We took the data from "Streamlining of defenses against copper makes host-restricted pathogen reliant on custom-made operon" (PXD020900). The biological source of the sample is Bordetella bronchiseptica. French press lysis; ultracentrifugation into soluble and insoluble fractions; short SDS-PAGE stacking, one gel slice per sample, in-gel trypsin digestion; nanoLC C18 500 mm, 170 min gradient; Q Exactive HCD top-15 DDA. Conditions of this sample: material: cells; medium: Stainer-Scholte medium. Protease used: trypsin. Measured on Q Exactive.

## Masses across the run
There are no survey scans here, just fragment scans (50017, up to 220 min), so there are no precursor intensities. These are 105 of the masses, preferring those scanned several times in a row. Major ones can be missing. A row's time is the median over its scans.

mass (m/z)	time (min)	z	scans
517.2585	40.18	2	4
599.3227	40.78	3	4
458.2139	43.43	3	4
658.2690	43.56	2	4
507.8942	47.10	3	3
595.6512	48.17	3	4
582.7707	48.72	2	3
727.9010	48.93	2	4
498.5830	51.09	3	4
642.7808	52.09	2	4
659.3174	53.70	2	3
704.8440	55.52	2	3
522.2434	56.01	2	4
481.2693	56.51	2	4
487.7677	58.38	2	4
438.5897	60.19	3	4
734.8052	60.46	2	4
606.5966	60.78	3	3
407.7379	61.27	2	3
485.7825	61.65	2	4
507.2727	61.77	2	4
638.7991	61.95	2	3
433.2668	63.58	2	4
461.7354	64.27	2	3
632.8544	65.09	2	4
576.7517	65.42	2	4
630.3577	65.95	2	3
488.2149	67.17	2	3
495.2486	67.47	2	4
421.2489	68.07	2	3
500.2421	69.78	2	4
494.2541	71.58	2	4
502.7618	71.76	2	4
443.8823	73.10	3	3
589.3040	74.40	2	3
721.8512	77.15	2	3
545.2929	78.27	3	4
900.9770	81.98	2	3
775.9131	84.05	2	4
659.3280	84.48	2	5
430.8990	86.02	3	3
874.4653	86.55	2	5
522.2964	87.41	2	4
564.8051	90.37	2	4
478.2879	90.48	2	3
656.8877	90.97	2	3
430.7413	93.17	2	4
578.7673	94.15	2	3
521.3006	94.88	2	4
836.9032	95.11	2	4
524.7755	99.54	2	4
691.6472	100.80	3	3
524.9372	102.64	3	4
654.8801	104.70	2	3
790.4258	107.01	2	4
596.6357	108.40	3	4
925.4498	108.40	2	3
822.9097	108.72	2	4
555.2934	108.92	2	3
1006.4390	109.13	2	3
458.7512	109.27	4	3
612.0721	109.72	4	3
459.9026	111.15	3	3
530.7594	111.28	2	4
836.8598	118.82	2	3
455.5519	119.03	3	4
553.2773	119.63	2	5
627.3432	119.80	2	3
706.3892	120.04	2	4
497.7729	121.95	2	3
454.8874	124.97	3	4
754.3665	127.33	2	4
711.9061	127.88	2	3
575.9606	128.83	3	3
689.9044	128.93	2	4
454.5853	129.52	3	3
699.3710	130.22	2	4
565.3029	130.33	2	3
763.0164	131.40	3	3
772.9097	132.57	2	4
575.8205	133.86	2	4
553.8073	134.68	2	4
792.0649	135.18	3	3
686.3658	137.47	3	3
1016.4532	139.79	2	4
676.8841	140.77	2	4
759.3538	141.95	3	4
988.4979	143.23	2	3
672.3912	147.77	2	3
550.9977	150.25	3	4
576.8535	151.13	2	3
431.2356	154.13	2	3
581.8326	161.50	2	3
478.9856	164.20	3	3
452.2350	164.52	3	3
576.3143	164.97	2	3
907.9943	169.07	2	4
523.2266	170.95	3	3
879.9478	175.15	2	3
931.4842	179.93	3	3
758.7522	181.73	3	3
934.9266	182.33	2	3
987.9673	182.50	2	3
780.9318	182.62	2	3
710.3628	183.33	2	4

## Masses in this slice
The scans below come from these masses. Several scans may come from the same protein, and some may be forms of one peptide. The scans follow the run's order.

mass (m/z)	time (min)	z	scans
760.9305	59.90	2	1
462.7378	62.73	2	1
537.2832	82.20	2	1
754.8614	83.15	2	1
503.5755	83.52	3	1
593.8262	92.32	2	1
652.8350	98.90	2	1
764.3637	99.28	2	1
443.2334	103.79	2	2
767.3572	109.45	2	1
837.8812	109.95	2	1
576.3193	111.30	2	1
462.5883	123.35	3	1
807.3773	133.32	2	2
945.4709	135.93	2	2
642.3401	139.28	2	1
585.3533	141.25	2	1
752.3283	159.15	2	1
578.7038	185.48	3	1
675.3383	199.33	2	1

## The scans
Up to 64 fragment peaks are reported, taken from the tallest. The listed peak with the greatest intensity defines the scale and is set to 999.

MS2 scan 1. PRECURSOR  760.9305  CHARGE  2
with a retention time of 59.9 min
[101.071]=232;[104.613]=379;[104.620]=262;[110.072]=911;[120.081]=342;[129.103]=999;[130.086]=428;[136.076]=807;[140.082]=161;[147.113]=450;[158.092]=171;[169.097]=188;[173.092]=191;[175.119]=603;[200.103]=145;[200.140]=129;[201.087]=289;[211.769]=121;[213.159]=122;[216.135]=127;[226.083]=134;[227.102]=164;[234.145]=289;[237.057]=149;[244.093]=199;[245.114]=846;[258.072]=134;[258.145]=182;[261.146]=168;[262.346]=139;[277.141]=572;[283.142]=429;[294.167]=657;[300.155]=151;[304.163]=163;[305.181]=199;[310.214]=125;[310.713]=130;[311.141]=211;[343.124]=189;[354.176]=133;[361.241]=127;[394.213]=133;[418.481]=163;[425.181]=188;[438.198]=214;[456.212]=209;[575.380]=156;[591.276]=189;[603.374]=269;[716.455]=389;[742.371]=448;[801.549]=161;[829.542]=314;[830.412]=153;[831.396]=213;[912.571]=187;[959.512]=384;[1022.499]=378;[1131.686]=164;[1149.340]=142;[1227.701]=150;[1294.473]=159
First choice: HRPLVIITSNNEK, 99%
Fragment ions: y1 at 147.113, y5 at 591.276, y11 at 1227.701, b2 at 294.167, b5 at 603.374, b6 at 716.455, b7 at 829.542, y1-H2O at 129.103, y1-NH3 at 130.086, y2-H2O at 258.145, b2-NH3 at 277.141, b8-H2O at 912.571, a5 at 575.380, a7 at 801.549, int. PLV at 310.214, immonium H at 110.072

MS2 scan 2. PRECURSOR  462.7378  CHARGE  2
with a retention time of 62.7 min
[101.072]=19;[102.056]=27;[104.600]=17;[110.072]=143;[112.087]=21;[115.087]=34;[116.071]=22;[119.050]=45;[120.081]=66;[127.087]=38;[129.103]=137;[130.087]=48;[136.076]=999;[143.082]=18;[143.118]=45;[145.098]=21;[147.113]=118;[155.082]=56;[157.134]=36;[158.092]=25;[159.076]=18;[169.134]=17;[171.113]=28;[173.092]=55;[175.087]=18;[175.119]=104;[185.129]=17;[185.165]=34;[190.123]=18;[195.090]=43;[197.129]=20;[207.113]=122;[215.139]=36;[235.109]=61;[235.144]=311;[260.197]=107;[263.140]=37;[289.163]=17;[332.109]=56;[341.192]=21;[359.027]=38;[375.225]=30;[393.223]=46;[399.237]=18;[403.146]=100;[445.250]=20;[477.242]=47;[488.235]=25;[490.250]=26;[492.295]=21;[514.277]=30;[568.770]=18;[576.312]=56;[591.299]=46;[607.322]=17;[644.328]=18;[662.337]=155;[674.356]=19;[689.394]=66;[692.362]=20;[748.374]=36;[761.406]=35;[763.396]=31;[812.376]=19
First choice: YVATDDLK, 99%
Fragment ions: y1 at 147.113, y2 at 260.197, y3 at 375.225, y4 at 490.250, y5 at 591.299, y6 at 662.337, y7 at 761.406, b2 at 263.140, y1-H2O at 129.103, y1-NH3 at 130.087, y6-H2O at 644.328, a2 at 235.144, int. VA-CO at 143.118, int. AT-CO at 145.098, int. AT-H2O at 155.082, int. VA at 171.113, int. AT at 173.092, int. TDD at 332.109, int. ATDD at 403.146, immonium Y at 136.076

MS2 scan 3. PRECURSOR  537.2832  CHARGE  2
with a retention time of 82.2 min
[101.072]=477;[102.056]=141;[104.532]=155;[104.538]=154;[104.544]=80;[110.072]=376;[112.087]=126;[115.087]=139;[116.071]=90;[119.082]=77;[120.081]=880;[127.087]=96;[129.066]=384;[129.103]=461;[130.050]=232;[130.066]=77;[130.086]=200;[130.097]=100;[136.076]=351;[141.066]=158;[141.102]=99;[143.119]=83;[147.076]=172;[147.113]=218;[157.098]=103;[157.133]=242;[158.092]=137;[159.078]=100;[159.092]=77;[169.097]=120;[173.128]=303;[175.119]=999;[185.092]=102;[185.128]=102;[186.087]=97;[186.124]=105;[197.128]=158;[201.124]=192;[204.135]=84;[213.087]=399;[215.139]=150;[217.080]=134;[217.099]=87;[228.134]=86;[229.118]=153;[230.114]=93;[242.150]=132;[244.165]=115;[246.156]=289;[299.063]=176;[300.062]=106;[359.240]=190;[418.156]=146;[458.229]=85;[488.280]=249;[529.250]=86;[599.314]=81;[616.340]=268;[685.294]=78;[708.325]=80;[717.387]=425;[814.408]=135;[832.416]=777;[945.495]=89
First choice: GALDTQEIAR, 99%
Fragment ions: y1 at 175.119, y2 at 246.156, y3 at 359.240, y4 at 488.280, y5 at 616.340, y6 at 717.387, y7 at 832.416, y8 at 945.495, b2 at 129.066, b3 at 242.150, b5 at 458.229, y1-NH3 at 158.092, y5-NH3 at 599.314, y7-H2O at 814.408, a2 at 101.072, immonium E at 102.056, immonium R-NH3 at 112.087

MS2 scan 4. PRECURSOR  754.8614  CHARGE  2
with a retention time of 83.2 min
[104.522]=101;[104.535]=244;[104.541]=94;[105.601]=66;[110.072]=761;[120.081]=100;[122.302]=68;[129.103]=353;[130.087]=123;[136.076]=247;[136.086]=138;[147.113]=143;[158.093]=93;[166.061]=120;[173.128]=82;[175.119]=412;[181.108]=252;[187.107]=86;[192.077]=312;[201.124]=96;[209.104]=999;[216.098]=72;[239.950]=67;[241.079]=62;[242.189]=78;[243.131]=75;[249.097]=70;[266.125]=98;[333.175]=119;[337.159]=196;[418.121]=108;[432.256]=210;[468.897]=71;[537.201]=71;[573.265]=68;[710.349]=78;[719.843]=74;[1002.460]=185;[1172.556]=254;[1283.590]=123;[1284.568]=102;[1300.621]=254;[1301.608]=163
First choice: AHQGLYEYDAVSR, 99%
Fragment ions: y1 at 175.119, y4 at 432.256, y6 at 710.349, y8 at 1002.460, y10 at 1172.556, y11 at 1300.621, b2 at 209.104, b3 at 337.159, y1-NH3 at 158.093, y11-NH3 at 1283.590, a2 at 181.108, int. VS at 187.107, int. HQ at 266.125, immonium H at 110.072, immonium Y at 136.076

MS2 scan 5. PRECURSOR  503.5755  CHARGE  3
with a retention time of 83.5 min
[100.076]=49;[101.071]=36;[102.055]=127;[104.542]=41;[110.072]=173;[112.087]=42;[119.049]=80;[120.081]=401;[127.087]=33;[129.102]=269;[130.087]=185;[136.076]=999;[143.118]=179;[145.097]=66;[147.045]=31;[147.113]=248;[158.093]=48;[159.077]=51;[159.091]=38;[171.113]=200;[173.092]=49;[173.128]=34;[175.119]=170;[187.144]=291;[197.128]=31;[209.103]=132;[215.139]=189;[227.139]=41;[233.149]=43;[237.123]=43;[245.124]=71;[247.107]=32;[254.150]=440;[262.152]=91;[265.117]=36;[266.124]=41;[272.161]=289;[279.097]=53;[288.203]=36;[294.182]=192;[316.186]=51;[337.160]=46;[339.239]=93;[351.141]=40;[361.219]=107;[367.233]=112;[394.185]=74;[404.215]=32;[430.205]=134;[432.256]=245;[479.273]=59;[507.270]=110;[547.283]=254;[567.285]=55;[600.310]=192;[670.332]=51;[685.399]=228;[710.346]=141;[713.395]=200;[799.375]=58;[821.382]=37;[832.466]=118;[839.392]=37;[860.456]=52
Same neutral mass as scan 4, in a different charge state and at about the same time. Recurring here: that scan's b2, b3, y1, y4 and y6.
First choice: AHQGLYEYDAVSR, 99%
Fragment ions: y1 at 175.119, y2 at 262.152, y3 at 361.219, y4 at 432.256, y5 at 547.283, y6 at 710.346, y7 at 839.392, b2 at 209.103, b3 at 337.160, b4 at 394.185, b5 at 507.270, b6 at 670.332, b7 at 799.375, y1-NH3 at 158.093, y2-NH3 at 245.124, y7-H2O at 821.382, a5 at 479.273, immonium Q at 101.071, immonium E at 102.055, immonium H at 110.072, immonium R-NH3 at 112.087, immonium Y at 136.076

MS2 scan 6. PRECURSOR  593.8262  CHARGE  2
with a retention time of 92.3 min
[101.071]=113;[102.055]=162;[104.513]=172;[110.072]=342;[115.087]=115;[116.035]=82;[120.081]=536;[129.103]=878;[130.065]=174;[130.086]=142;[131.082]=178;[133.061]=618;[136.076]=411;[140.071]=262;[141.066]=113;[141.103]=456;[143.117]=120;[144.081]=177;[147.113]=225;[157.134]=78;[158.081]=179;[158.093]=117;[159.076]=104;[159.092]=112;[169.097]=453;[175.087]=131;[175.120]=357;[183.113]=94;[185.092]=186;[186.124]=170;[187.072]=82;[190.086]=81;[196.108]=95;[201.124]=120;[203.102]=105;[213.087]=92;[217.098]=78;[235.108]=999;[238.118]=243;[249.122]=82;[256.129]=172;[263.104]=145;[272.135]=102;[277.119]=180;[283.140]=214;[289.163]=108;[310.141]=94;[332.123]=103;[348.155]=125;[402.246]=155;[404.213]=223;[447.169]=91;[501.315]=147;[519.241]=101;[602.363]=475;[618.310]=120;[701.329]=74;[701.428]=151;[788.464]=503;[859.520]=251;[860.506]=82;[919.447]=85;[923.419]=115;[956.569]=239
First choice: ETPASVTVINR, 99%
Fragment ions: y1 at 175.120, y2 at 289.163, y3 at 402.246, y4 at 501.315, y5 at 602.363, y6 at 701.428, y7 at 788.464, y1-NH3 at 158.093, y2-NH3 at 272.135, b2-H2O at 213.087, b3-H2O at 310.141, a1 at 102.055, a2 at 203.102, int. PAS-H2O at 238.118, int. PAS at 256.129
Likely interfering peptide: DFSAM(+15.99)VDAGEK/2 at m/z 593.26, with y1 at 147.113, b2 at 263.104, y4 at 404.213, y5 at 519.241, y6 at 618.310, y9 at 923.419

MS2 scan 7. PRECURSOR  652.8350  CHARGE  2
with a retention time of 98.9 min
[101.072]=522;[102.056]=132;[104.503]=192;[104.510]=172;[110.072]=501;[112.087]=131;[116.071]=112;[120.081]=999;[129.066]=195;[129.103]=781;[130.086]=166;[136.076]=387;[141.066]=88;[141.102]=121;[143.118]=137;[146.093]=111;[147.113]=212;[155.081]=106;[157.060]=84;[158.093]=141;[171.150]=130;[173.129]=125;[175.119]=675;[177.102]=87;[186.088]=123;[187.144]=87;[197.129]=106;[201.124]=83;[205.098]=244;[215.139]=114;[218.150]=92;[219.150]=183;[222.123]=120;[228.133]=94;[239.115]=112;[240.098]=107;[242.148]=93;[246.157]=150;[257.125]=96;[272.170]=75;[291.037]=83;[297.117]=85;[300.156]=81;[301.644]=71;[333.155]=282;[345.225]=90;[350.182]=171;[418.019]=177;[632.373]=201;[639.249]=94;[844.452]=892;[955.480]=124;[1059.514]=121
First choice: FGQQPDSSLVAR, 99%
Fragment ions: y1 at 175.119, y2 at 246.157, y3 at 345.225, y6 at 632.373, y8 at 844.452, b2 at 205.098, b3 at 333.155, b10 at 1059.514, y1-NH3 at 158.093, y9-NH3 at 955.480, a2 at 177.102, immonium Q at 101.072, immonium R-NH3 at 112.087, immonium F at 120.081

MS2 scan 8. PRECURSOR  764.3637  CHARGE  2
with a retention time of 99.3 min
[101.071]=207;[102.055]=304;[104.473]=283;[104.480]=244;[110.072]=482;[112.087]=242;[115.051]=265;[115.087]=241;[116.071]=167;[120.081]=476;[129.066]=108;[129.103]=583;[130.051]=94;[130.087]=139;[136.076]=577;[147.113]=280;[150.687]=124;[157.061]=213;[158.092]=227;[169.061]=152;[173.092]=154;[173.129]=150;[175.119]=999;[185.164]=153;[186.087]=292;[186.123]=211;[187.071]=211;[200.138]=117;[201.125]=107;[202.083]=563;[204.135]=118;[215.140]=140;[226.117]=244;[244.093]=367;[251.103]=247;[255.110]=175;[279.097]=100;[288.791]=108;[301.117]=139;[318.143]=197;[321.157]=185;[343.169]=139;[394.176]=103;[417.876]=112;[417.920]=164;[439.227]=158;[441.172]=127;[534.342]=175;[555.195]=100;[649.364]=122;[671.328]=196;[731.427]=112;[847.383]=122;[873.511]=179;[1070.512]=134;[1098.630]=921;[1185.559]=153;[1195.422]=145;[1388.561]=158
First choice: ADRDFQNLETYR, 99%
Fragment ions: y1 at 175.119, y3 at 439.227, y8 at 1070.512, y9 at 1185.559, y10(2+) at 671.328, b2 at 187.071, b3 at 343.169, b7 at 847.383, y1-NH3 at 158.092, y2-NH3 at 321.157, b2-H2O at 169.061, b4-NH3 at 441.172, immonium Q at 101.071, immonium E at 102.055, immonium R-NH3 at 112.087, immonium F at 120.081, immonium Y at 136.076

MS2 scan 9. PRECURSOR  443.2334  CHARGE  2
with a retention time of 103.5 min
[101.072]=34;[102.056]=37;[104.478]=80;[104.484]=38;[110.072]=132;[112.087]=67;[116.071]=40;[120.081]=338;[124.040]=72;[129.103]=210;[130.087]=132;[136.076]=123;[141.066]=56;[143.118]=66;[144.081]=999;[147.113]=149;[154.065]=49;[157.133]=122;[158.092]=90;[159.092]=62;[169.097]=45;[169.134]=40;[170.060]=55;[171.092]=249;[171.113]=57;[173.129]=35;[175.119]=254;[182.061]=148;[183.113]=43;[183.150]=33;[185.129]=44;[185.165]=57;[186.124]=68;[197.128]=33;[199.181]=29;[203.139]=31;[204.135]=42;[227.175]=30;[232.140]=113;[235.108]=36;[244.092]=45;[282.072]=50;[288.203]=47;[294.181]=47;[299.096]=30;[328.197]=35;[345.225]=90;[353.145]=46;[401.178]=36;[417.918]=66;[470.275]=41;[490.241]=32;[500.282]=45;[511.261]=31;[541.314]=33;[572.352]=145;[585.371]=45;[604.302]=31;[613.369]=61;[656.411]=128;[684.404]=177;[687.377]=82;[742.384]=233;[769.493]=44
First choice: not identified

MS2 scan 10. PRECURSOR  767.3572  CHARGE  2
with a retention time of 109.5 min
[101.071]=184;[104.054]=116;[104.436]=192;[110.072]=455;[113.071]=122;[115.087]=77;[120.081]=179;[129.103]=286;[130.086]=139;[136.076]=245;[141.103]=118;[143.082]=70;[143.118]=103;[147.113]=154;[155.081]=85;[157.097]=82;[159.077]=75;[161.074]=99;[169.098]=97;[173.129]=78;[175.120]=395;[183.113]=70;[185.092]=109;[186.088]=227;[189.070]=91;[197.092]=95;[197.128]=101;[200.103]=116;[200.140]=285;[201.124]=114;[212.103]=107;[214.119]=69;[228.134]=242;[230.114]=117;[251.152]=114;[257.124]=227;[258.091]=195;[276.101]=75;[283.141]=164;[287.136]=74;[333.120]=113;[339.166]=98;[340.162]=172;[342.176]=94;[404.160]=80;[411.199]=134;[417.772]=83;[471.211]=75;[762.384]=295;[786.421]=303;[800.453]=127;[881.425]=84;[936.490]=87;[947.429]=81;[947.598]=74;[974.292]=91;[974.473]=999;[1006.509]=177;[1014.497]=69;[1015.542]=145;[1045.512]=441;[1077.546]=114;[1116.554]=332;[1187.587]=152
First choice: no peptide assigned

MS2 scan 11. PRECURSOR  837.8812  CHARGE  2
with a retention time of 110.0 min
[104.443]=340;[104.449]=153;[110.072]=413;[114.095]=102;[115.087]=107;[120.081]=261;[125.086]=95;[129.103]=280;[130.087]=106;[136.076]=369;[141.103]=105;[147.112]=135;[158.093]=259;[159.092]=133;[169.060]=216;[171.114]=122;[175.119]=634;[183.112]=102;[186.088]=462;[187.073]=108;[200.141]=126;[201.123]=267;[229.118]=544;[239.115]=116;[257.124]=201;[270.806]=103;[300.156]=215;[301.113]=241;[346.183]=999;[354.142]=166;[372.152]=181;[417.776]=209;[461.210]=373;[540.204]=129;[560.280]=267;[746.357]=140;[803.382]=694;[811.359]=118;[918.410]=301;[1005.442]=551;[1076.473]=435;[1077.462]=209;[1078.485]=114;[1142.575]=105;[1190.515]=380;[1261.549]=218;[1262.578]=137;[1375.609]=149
First choice: IDANANASDGWVDGNR, 99%
Fragment ions: y1 at 175.119, y3 at 346.183, y4 at 461.210, y5 at 560.280, y6 at 746.357, y7 at 803.382, y8 at 918.410, y9 at 1005.442, y10 at 1076.473, y11 at 1190.515, y12 at 1261.549, y13 at 1375.609, b2 at 229.118, b3 at 300.156, y1-NH3 at 158.093, a2 at 201.123, int. AN at 186.088, int. DA at 187.073, int. ANA at 257.124, int. DAN at 301.113, int. DANA at 372.152, immonium W at 159.092

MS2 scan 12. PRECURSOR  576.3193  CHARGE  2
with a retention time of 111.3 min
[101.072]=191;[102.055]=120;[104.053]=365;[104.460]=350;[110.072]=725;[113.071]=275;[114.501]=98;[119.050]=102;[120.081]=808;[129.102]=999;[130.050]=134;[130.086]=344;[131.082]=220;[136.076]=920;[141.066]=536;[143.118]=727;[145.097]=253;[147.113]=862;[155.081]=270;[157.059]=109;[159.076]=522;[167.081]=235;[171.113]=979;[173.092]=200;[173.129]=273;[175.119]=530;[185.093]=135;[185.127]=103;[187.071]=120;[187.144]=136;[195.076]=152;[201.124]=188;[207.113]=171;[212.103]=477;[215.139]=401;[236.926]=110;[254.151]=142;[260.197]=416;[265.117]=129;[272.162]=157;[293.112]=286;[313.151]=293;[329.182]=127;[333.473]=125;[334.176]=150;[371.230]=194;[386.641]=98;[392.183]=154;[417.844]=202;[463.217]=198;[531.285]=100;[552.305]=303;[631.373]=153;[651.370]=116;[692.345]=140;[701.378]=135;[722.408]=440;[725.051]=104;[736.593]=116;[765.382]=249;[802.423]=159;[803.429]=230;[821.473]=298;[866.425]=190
First choice: GTATVAVYEIK, 99%
Fragment ions: y1 at 147.113, y2 at 260.197, y4 at 552.305, y5 at 651.370, y6 at 722.408, y7 at 821.473, b2 at 159.076, y1-H2O at 129.102, y1-NH3 at 130.086, y3-H2O at 371.230, b2-H2O at 141.066, b3-H2O at 212.103, b4-H2O at 313.151, a2 at 131.082, int. ATV-H2O at 254.151, int. ATV at 272.162, int. AVY at 334.176, int. VYE at 392.183, int. AVYE at 463.217, immonium E at 102.055, immonium Y at 136.076

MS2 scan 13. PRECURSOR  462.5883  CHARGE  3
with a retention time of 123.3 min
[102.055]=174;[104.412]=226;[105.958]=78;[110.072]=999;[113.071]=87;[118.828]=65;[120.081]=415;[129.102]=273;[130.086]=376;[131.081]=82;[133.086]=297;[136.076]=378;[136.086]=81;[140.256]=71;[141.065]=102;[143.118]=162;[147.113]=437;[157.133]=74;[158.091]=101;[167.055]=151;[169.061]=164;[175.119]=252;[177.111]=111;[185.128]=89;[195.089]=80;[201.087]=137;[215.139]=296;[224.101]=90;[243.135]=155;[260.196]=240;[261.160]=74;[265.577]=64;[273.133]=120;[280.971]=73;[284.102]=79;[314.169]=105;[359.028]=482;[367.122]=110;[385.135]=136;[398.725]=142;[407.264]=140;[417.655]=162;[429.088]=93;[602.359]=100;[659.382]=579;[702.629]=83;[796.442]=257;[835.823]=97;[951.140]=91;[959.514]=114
First choice: IEALYHGSLGGLR, 99%
Fragment ions: y1 at 175.119, y6 at 602.359, y7 at 659.382, y8 at 796.442, y8(2+) at 398.725, y9 at 959.514, b2 at 243.135, b3 at 314.169, y1-NH3 at 158.091, a2 at 215.139, immonium E at 102.055, immonium H at 110.072, immonium Y at 136.076

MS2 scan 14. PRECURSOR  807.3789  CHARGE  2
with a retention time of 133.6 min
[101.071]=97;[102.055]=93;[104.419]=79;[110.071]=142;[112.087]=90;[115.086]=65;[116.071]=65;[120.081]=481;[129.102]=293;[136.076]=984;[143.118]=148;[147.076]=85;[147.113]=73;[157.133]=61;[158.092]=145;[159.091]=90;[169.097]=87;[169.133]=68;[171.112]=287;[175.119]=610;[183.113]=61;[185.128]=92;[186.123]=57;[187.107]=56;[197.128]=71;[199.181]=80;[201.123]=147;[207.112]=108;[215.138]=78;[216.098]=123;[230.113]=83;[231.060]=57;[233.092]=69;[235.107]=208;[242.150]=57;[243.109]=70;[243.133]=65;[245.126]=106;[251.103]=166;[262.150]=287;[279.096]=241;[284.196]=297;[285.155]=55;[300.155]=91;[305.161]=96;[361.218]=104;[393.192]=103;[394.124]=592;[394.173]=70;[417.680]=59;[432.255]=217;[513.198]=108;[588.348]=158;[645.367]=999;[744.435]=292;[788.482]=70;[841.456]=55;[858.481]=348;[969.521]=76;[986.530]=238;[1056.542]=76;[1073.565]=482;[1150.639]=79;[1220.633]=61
First choice: YDDFSQNVGGVAVSR, 99%
Fragment ions: y1 at 175.119, y2 at 262.150, y3 at 361.218, y4 at 432.255, y6 at 588.348, y7 at 645.367, y8 at 744.435, y9 at 858.481, y10 at 986.530, y11 at 1073.565, y12 at 1220.633, b2 at 279.096, b3 at 394.124, y1-NH3 at 158.092, y2-NH3 at 245.126, y9-NH3 at 841.456, y11-NH3 at 1056.542, a2 at 251.103, int. VA-CO at 143.118, int. VS-H2O at 169.097, int. VA at 171.112, int. VS at 187.107, int. FS-CO at 207.112, int. SQ at 216.098, int. DD at 231.060, int. FS at 235.107, int. QN at 243.109, int. GGVA at 285.155, immonium Q at 101.071, immonium R-NH3 at 112.087, immonium F at 120.081, immonium Y at 136.076

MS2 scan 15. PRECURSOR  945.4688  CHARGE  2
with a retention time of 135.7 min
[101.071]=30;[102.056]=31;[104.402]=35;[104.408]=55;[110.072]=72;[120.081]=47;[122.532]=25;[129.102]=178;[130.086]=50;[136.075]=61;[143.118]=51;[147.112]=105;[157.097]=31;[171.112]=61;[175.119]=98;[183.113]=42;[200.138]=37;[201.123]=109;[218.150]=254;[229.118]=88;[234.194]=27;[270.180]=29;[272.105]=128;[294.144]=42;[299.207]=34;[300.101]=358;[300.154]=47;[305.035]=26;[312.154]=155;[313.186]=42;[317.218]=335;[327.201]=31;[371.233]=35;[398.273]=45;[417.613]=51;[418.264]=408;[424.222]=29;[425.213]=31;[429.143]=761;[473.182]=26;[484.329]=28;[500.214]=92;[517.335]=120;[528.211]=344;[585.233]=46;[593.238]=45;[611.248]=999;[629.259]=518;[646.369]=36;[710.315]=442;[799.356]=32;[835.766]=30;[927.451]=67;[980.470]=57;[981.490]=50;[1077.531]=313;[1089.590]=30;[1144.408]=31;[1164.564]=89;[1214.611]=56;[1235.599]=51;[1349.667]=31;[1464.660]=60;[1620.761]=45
First choice: GIVGVDNASPPGSAGSVSYR, 90%
Fragment ions: y1 at 175.119, y3 at 425.213, y10 at 980.470, y11 at 1077.531, y12 at 1164.564, y13 at 1235.599, y15 at 1464.660, y17 at 1620.761, b2 at 171.112, b3 at 270.180, b4 at 327.201, a2 at 143.118, a4 at 299.207, immonium Y at 136.075

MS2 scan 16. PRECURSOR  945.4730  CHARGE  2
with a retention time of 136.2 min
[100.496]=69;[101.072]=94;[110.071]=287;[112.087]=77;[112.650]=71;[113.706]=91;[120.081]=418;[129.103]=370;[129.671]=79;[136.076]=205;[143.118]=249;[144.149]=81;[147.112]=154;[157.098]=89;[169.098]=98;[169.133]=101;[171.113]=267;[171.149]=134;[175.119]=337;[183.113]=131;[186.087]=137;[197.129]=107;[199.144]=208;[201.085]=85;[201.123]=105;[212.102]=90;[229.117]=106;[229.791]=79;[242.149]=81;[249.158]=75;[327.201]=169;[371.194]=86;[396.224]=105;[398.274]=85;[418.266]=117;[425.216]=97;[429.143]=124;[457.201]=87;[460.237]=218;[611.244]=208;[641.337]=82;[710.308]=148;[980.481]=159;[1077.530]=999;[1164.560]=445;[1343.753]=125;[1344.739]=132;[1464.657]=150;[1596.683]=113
Same precursor as scan 15. Recurring here: that scan's b2, b4, y1, y3, y10, y11, y12 and y15.
First choice: GIVGVDNASPPGSAGSVSYR, 90%
Fragment ions: y1 at 175.119, y3 at 425.216, y10 at 980.481, y11 at 1077.530, y12 at 1164.560, y15 at 1464.657, b2 at 171.113, b4 at 327.201, a2 at 143.118, int. VGVD at 371.194, int. PGSAGS at 457.201, immonium R-NH3 at 112.087, immonium Y at 136.076

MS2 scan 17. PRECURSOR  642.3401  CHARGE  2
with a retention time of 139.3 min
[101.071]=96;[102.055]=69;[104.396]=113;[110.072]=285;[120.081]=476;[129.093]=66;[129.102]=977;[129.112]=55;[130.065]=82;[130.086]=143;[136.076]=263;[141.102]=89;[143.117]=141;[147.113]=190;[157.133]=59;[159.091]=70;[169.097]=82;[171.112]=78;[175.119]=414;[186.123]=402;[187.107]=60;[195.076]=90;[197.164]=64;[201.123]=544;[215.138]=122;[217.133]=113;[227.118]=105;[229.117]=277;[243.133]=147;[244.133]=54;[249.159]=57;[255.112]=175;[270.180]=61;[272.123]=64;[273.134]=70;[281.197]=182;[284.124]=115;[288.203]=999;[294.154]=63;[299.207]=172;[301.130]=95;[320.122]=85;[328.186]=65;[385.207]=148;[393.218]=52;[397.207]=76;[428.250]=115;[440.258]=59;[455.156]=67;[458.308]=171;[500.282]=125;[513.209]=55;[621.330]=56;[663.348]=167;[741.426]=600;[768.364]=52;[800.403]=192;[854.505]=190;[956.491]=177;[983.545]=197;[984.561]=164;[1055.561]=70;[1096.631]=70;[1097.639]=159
First choice: DIVGVHYPDIR, 99%
Fragment ions: y1 at 175.119, y2 at 288.203, y4 at 500.282, y5 at 663.348, y6 at 800.403, y8 at 956.491, y9 at 1055.561, b2 at 229.117, b3 at 328.186, b4 at 385.207, b6 at 621.330, a2 at 201.123, int. IVG at 270.180, int. GVH at 294.154, int. HYPD at 513.209, immonium H at 110.072, immonium R at 129.112, immonium Y at 136.076

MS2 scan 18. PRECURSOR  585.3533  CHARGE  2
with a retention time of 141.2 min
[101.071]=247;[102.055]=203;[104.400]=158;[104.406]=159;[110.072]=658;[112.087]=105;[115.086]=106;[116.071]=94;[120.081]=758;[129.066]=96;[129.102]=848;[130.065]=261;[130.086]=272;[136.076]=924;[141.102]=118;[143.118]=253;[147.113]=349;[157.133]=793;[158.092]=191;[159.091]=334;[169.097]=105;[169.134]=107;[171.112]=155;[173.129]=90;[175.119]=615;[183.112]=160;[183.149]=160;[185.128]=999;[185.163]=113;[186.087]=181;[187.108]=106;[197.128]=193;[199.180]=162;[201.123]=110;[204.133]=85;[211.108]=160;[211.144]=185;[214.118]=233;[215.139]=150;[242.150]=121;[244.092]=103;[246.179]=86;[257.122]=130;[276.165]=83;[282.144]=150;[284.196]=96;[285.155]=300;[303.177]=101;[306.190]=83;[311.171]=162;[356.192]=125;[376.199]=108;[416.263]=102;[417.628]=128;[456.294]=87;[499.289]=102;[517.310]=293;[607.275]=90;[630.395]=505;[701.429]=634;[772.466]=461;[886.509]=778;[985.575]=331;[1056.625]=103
First choice: LAVNAALTLQR, 99%
Fragment ions: y1 at 175.119, y2 at 303.177, y3 at 416.263, y4 at 517.310, y5 at 630.395, y6 at 701.429, y7 at 772.466, y8 at 886.509, y9 at 985.575, y10 at 1056.625, b2 at 185.128, b3 at 284.196, y1-NH3 at 158.092, a2 at 157.133, int. NAA at 257.122, int. AVN at 285.155, int. AVNA at 356.192, immonium Q at 101.071, immonium R-NH3 at 112.087

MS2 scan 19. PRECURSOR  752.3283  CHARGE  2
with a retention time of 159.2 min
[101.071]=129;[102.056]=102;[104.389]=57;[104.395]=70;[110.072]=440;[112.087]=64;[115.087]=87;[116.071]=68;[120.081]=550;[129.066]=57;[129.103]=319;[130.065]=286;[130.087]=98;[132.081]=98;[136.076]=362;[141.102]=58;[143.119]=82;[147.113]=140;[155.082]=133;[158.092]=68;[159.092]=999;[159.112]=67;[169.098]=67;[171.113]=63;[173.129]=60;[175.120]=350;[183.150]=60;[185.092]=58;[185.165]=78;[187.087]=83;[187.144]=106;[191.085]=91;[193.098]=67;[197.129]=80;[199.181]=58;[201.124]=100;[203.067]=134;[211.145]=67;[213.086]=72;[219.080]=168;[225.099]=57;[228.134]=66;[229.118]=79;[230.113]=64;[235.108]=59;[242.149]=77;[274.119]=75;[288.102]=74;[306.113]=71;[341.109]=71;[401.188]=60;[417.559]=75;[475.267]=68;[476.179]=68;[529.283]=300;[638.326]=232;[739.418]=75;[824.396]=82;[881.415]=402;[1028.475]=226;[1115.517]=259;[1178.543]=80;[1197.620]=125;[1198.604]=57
First choice: SDWSFGADYSVNR, 99%
Fragment ions: y1 at 175.120, y4 at 475.267, y5 at 638.326, y7 at 824.396, y8 at 881.415, y9 at 1028.475, y10 at 1115.517, b2 at 203.067, b4 at 476.179, y1-NH3 at 158.092, int. GA-CO at 101.071, int. GA at 129.066, int. SF at 235.108, int. WS at 274.119, immonium R-NH3 at 112.087, immonium F at 120.081, immonium Y at 136.076, immonium W at 159.092

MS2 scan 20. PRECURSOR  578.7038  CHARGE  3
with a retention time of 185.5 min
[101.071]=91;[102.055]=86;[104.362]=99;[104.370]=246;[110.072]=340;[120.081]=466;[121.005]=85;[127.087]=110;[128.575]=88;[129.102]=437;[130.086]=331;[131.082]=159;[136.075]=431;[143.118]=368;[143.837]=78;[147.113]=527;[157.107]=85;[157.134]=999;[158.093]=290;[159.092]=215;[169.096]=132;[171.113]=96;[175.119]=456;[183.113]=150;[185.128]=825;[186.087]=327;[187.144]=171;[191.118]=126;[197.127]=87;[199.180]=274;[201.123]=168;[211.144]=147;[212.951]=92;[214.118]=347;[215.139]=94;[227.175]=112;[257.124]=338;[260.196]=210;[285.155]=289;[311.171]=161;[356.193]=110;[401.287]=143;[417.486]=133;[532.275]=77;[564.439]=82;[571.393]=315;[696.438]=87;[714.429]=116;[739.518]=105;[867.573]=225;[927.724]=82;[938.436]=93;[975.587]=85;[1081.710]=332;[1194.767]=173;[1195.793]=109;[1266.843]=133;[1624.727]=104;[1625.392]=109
Relative to scan 18, the neutral mass is about 564.40 Da heavier. Shared peaks include scan 18's b2. Moved by the same mass: scan 18's y1 to 739.518 (y6 here), y2 to 867.573 (y7 here), y4 to 1081.710 (y9 here).
First choice: LAVNAALTLQRPLLIK, 90%
Fragment ions: y1 at 147.113, y2 at 260.196, y3(2+) at 187.144, y6 at 739.518, y7 at 867.573, y9 at 1081.710, b2 at 185.128, y1-H2O at 129.102, y1-NH3 at 130.086, a2 at 157.134, int. NAA at 257.124, int. AVN at 285.155, int. AVNA at 356.193, immonium Q at 101.071

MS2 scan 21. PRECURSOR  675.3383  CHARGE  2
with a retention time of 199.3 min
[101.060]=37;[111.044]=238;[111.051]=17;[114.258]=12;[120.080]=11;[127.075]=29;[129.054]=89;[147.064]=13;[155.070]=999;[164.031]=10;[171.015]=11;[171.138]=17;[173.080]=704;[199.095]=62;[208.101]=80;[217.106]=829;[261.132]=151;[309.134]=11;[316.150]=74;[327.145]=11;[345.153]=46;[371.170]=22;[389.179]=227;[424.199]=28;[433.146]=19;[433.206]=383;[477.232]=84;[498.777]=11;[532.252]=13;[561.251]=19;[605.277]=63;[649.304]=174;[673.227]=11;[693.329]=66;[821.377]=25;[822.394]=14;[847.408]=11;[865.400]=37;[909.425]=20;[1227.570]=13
First choice: unidentified

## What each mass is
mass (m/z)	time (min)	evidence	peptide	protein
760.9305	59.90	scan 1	HRPLVIITSNNEK	ATPase, AAA family (A0ABR4RLR5)
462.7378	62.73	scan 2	YVATDDLK	ATPase, AAA family (A0ABR4RLR5)
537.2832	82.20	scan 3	GALDTQEIAR	TonB-dependent siderophore receptor (A0ABR4RBL9)
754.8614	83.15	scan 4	AHQGLYEYDAVSR	ATPase, AAA family (A0ABR4RLR5)
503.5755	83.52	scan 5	AHQGLYEYDAVSR	ATPase, AAA family (A0ABR4RLR5)
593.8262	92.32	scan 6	ETPASVTVINR	TonB-dependent siderophore receptor (A0ABR4RBL9)
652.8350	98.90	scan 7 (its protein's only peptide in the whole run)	FGQQPDSSLVAR	LysR substrate-binding domain protein (A0ABR4RHW4) (rests on one peptide)
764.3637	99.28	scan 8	ADRDFQNLETYR	TonB-dependent siderophore receptor (A0ABR4RBL9)
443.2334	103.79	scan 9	unknown	-
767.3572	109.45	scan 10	unknown	-
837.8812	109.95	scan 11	IDANANASDGWVDGNR	TonB-dependent siderophore receptor (A0ABR4RBL9)
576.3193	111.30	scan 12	GTATVAVYEIK	TonB-dependent siderophore receptor (A0ABR4RBL9)
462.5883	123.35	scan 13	IEALYHGSLGGLR	TonB-dependent siderophore receptor (A0ABR4RBL9)
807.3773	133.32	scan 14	YDDFSQNVGGVAVSR	TonB-dependent siderophore receptor (A0ABR4RBL9)
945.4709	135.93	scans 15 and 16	GIVGVDNASPPGSAGSVSYR	TonB-dependent siderophore receptor (A0ABR4RBL9)
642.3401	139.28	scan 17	DIVGVHYPDIR	ATPase, AAA family (A0ABR4RLR5)
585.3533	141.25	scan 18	LAVNAALTLQR	ATPase, AAA family (A0ABR4RLR5)
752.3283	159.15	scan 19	SDWSFGADYSVNR	TonB-dependent siderophore receptor (A0ABR4RBL9)
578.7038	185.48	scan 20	LAVNAALTLQRPLLIK	ATPase, AAA family (A0ABR4RLR5)
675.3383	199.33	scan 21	unknown	-

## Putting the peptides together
- Scans 1, 2, 4, 5, 17, 18 and 20: 6 peptides of ATPase, AAA family (L490_3716, A0ABR4RLR5). These scans cover residues 23-46, 79-91, 164-176 and 201-211 of its 295 residues.
- Scans 3, 6, 8, 11, 12, 13, 14, 15, 16 and 19: 9 peptides of TonB-dependent siderophore receptor (L490_1055, A0ABR4RBL9). These scans cover residues 68-78, 85-114, 216-231, 331-342, 369-394, 554-564 and 615-629 of its 734 residues.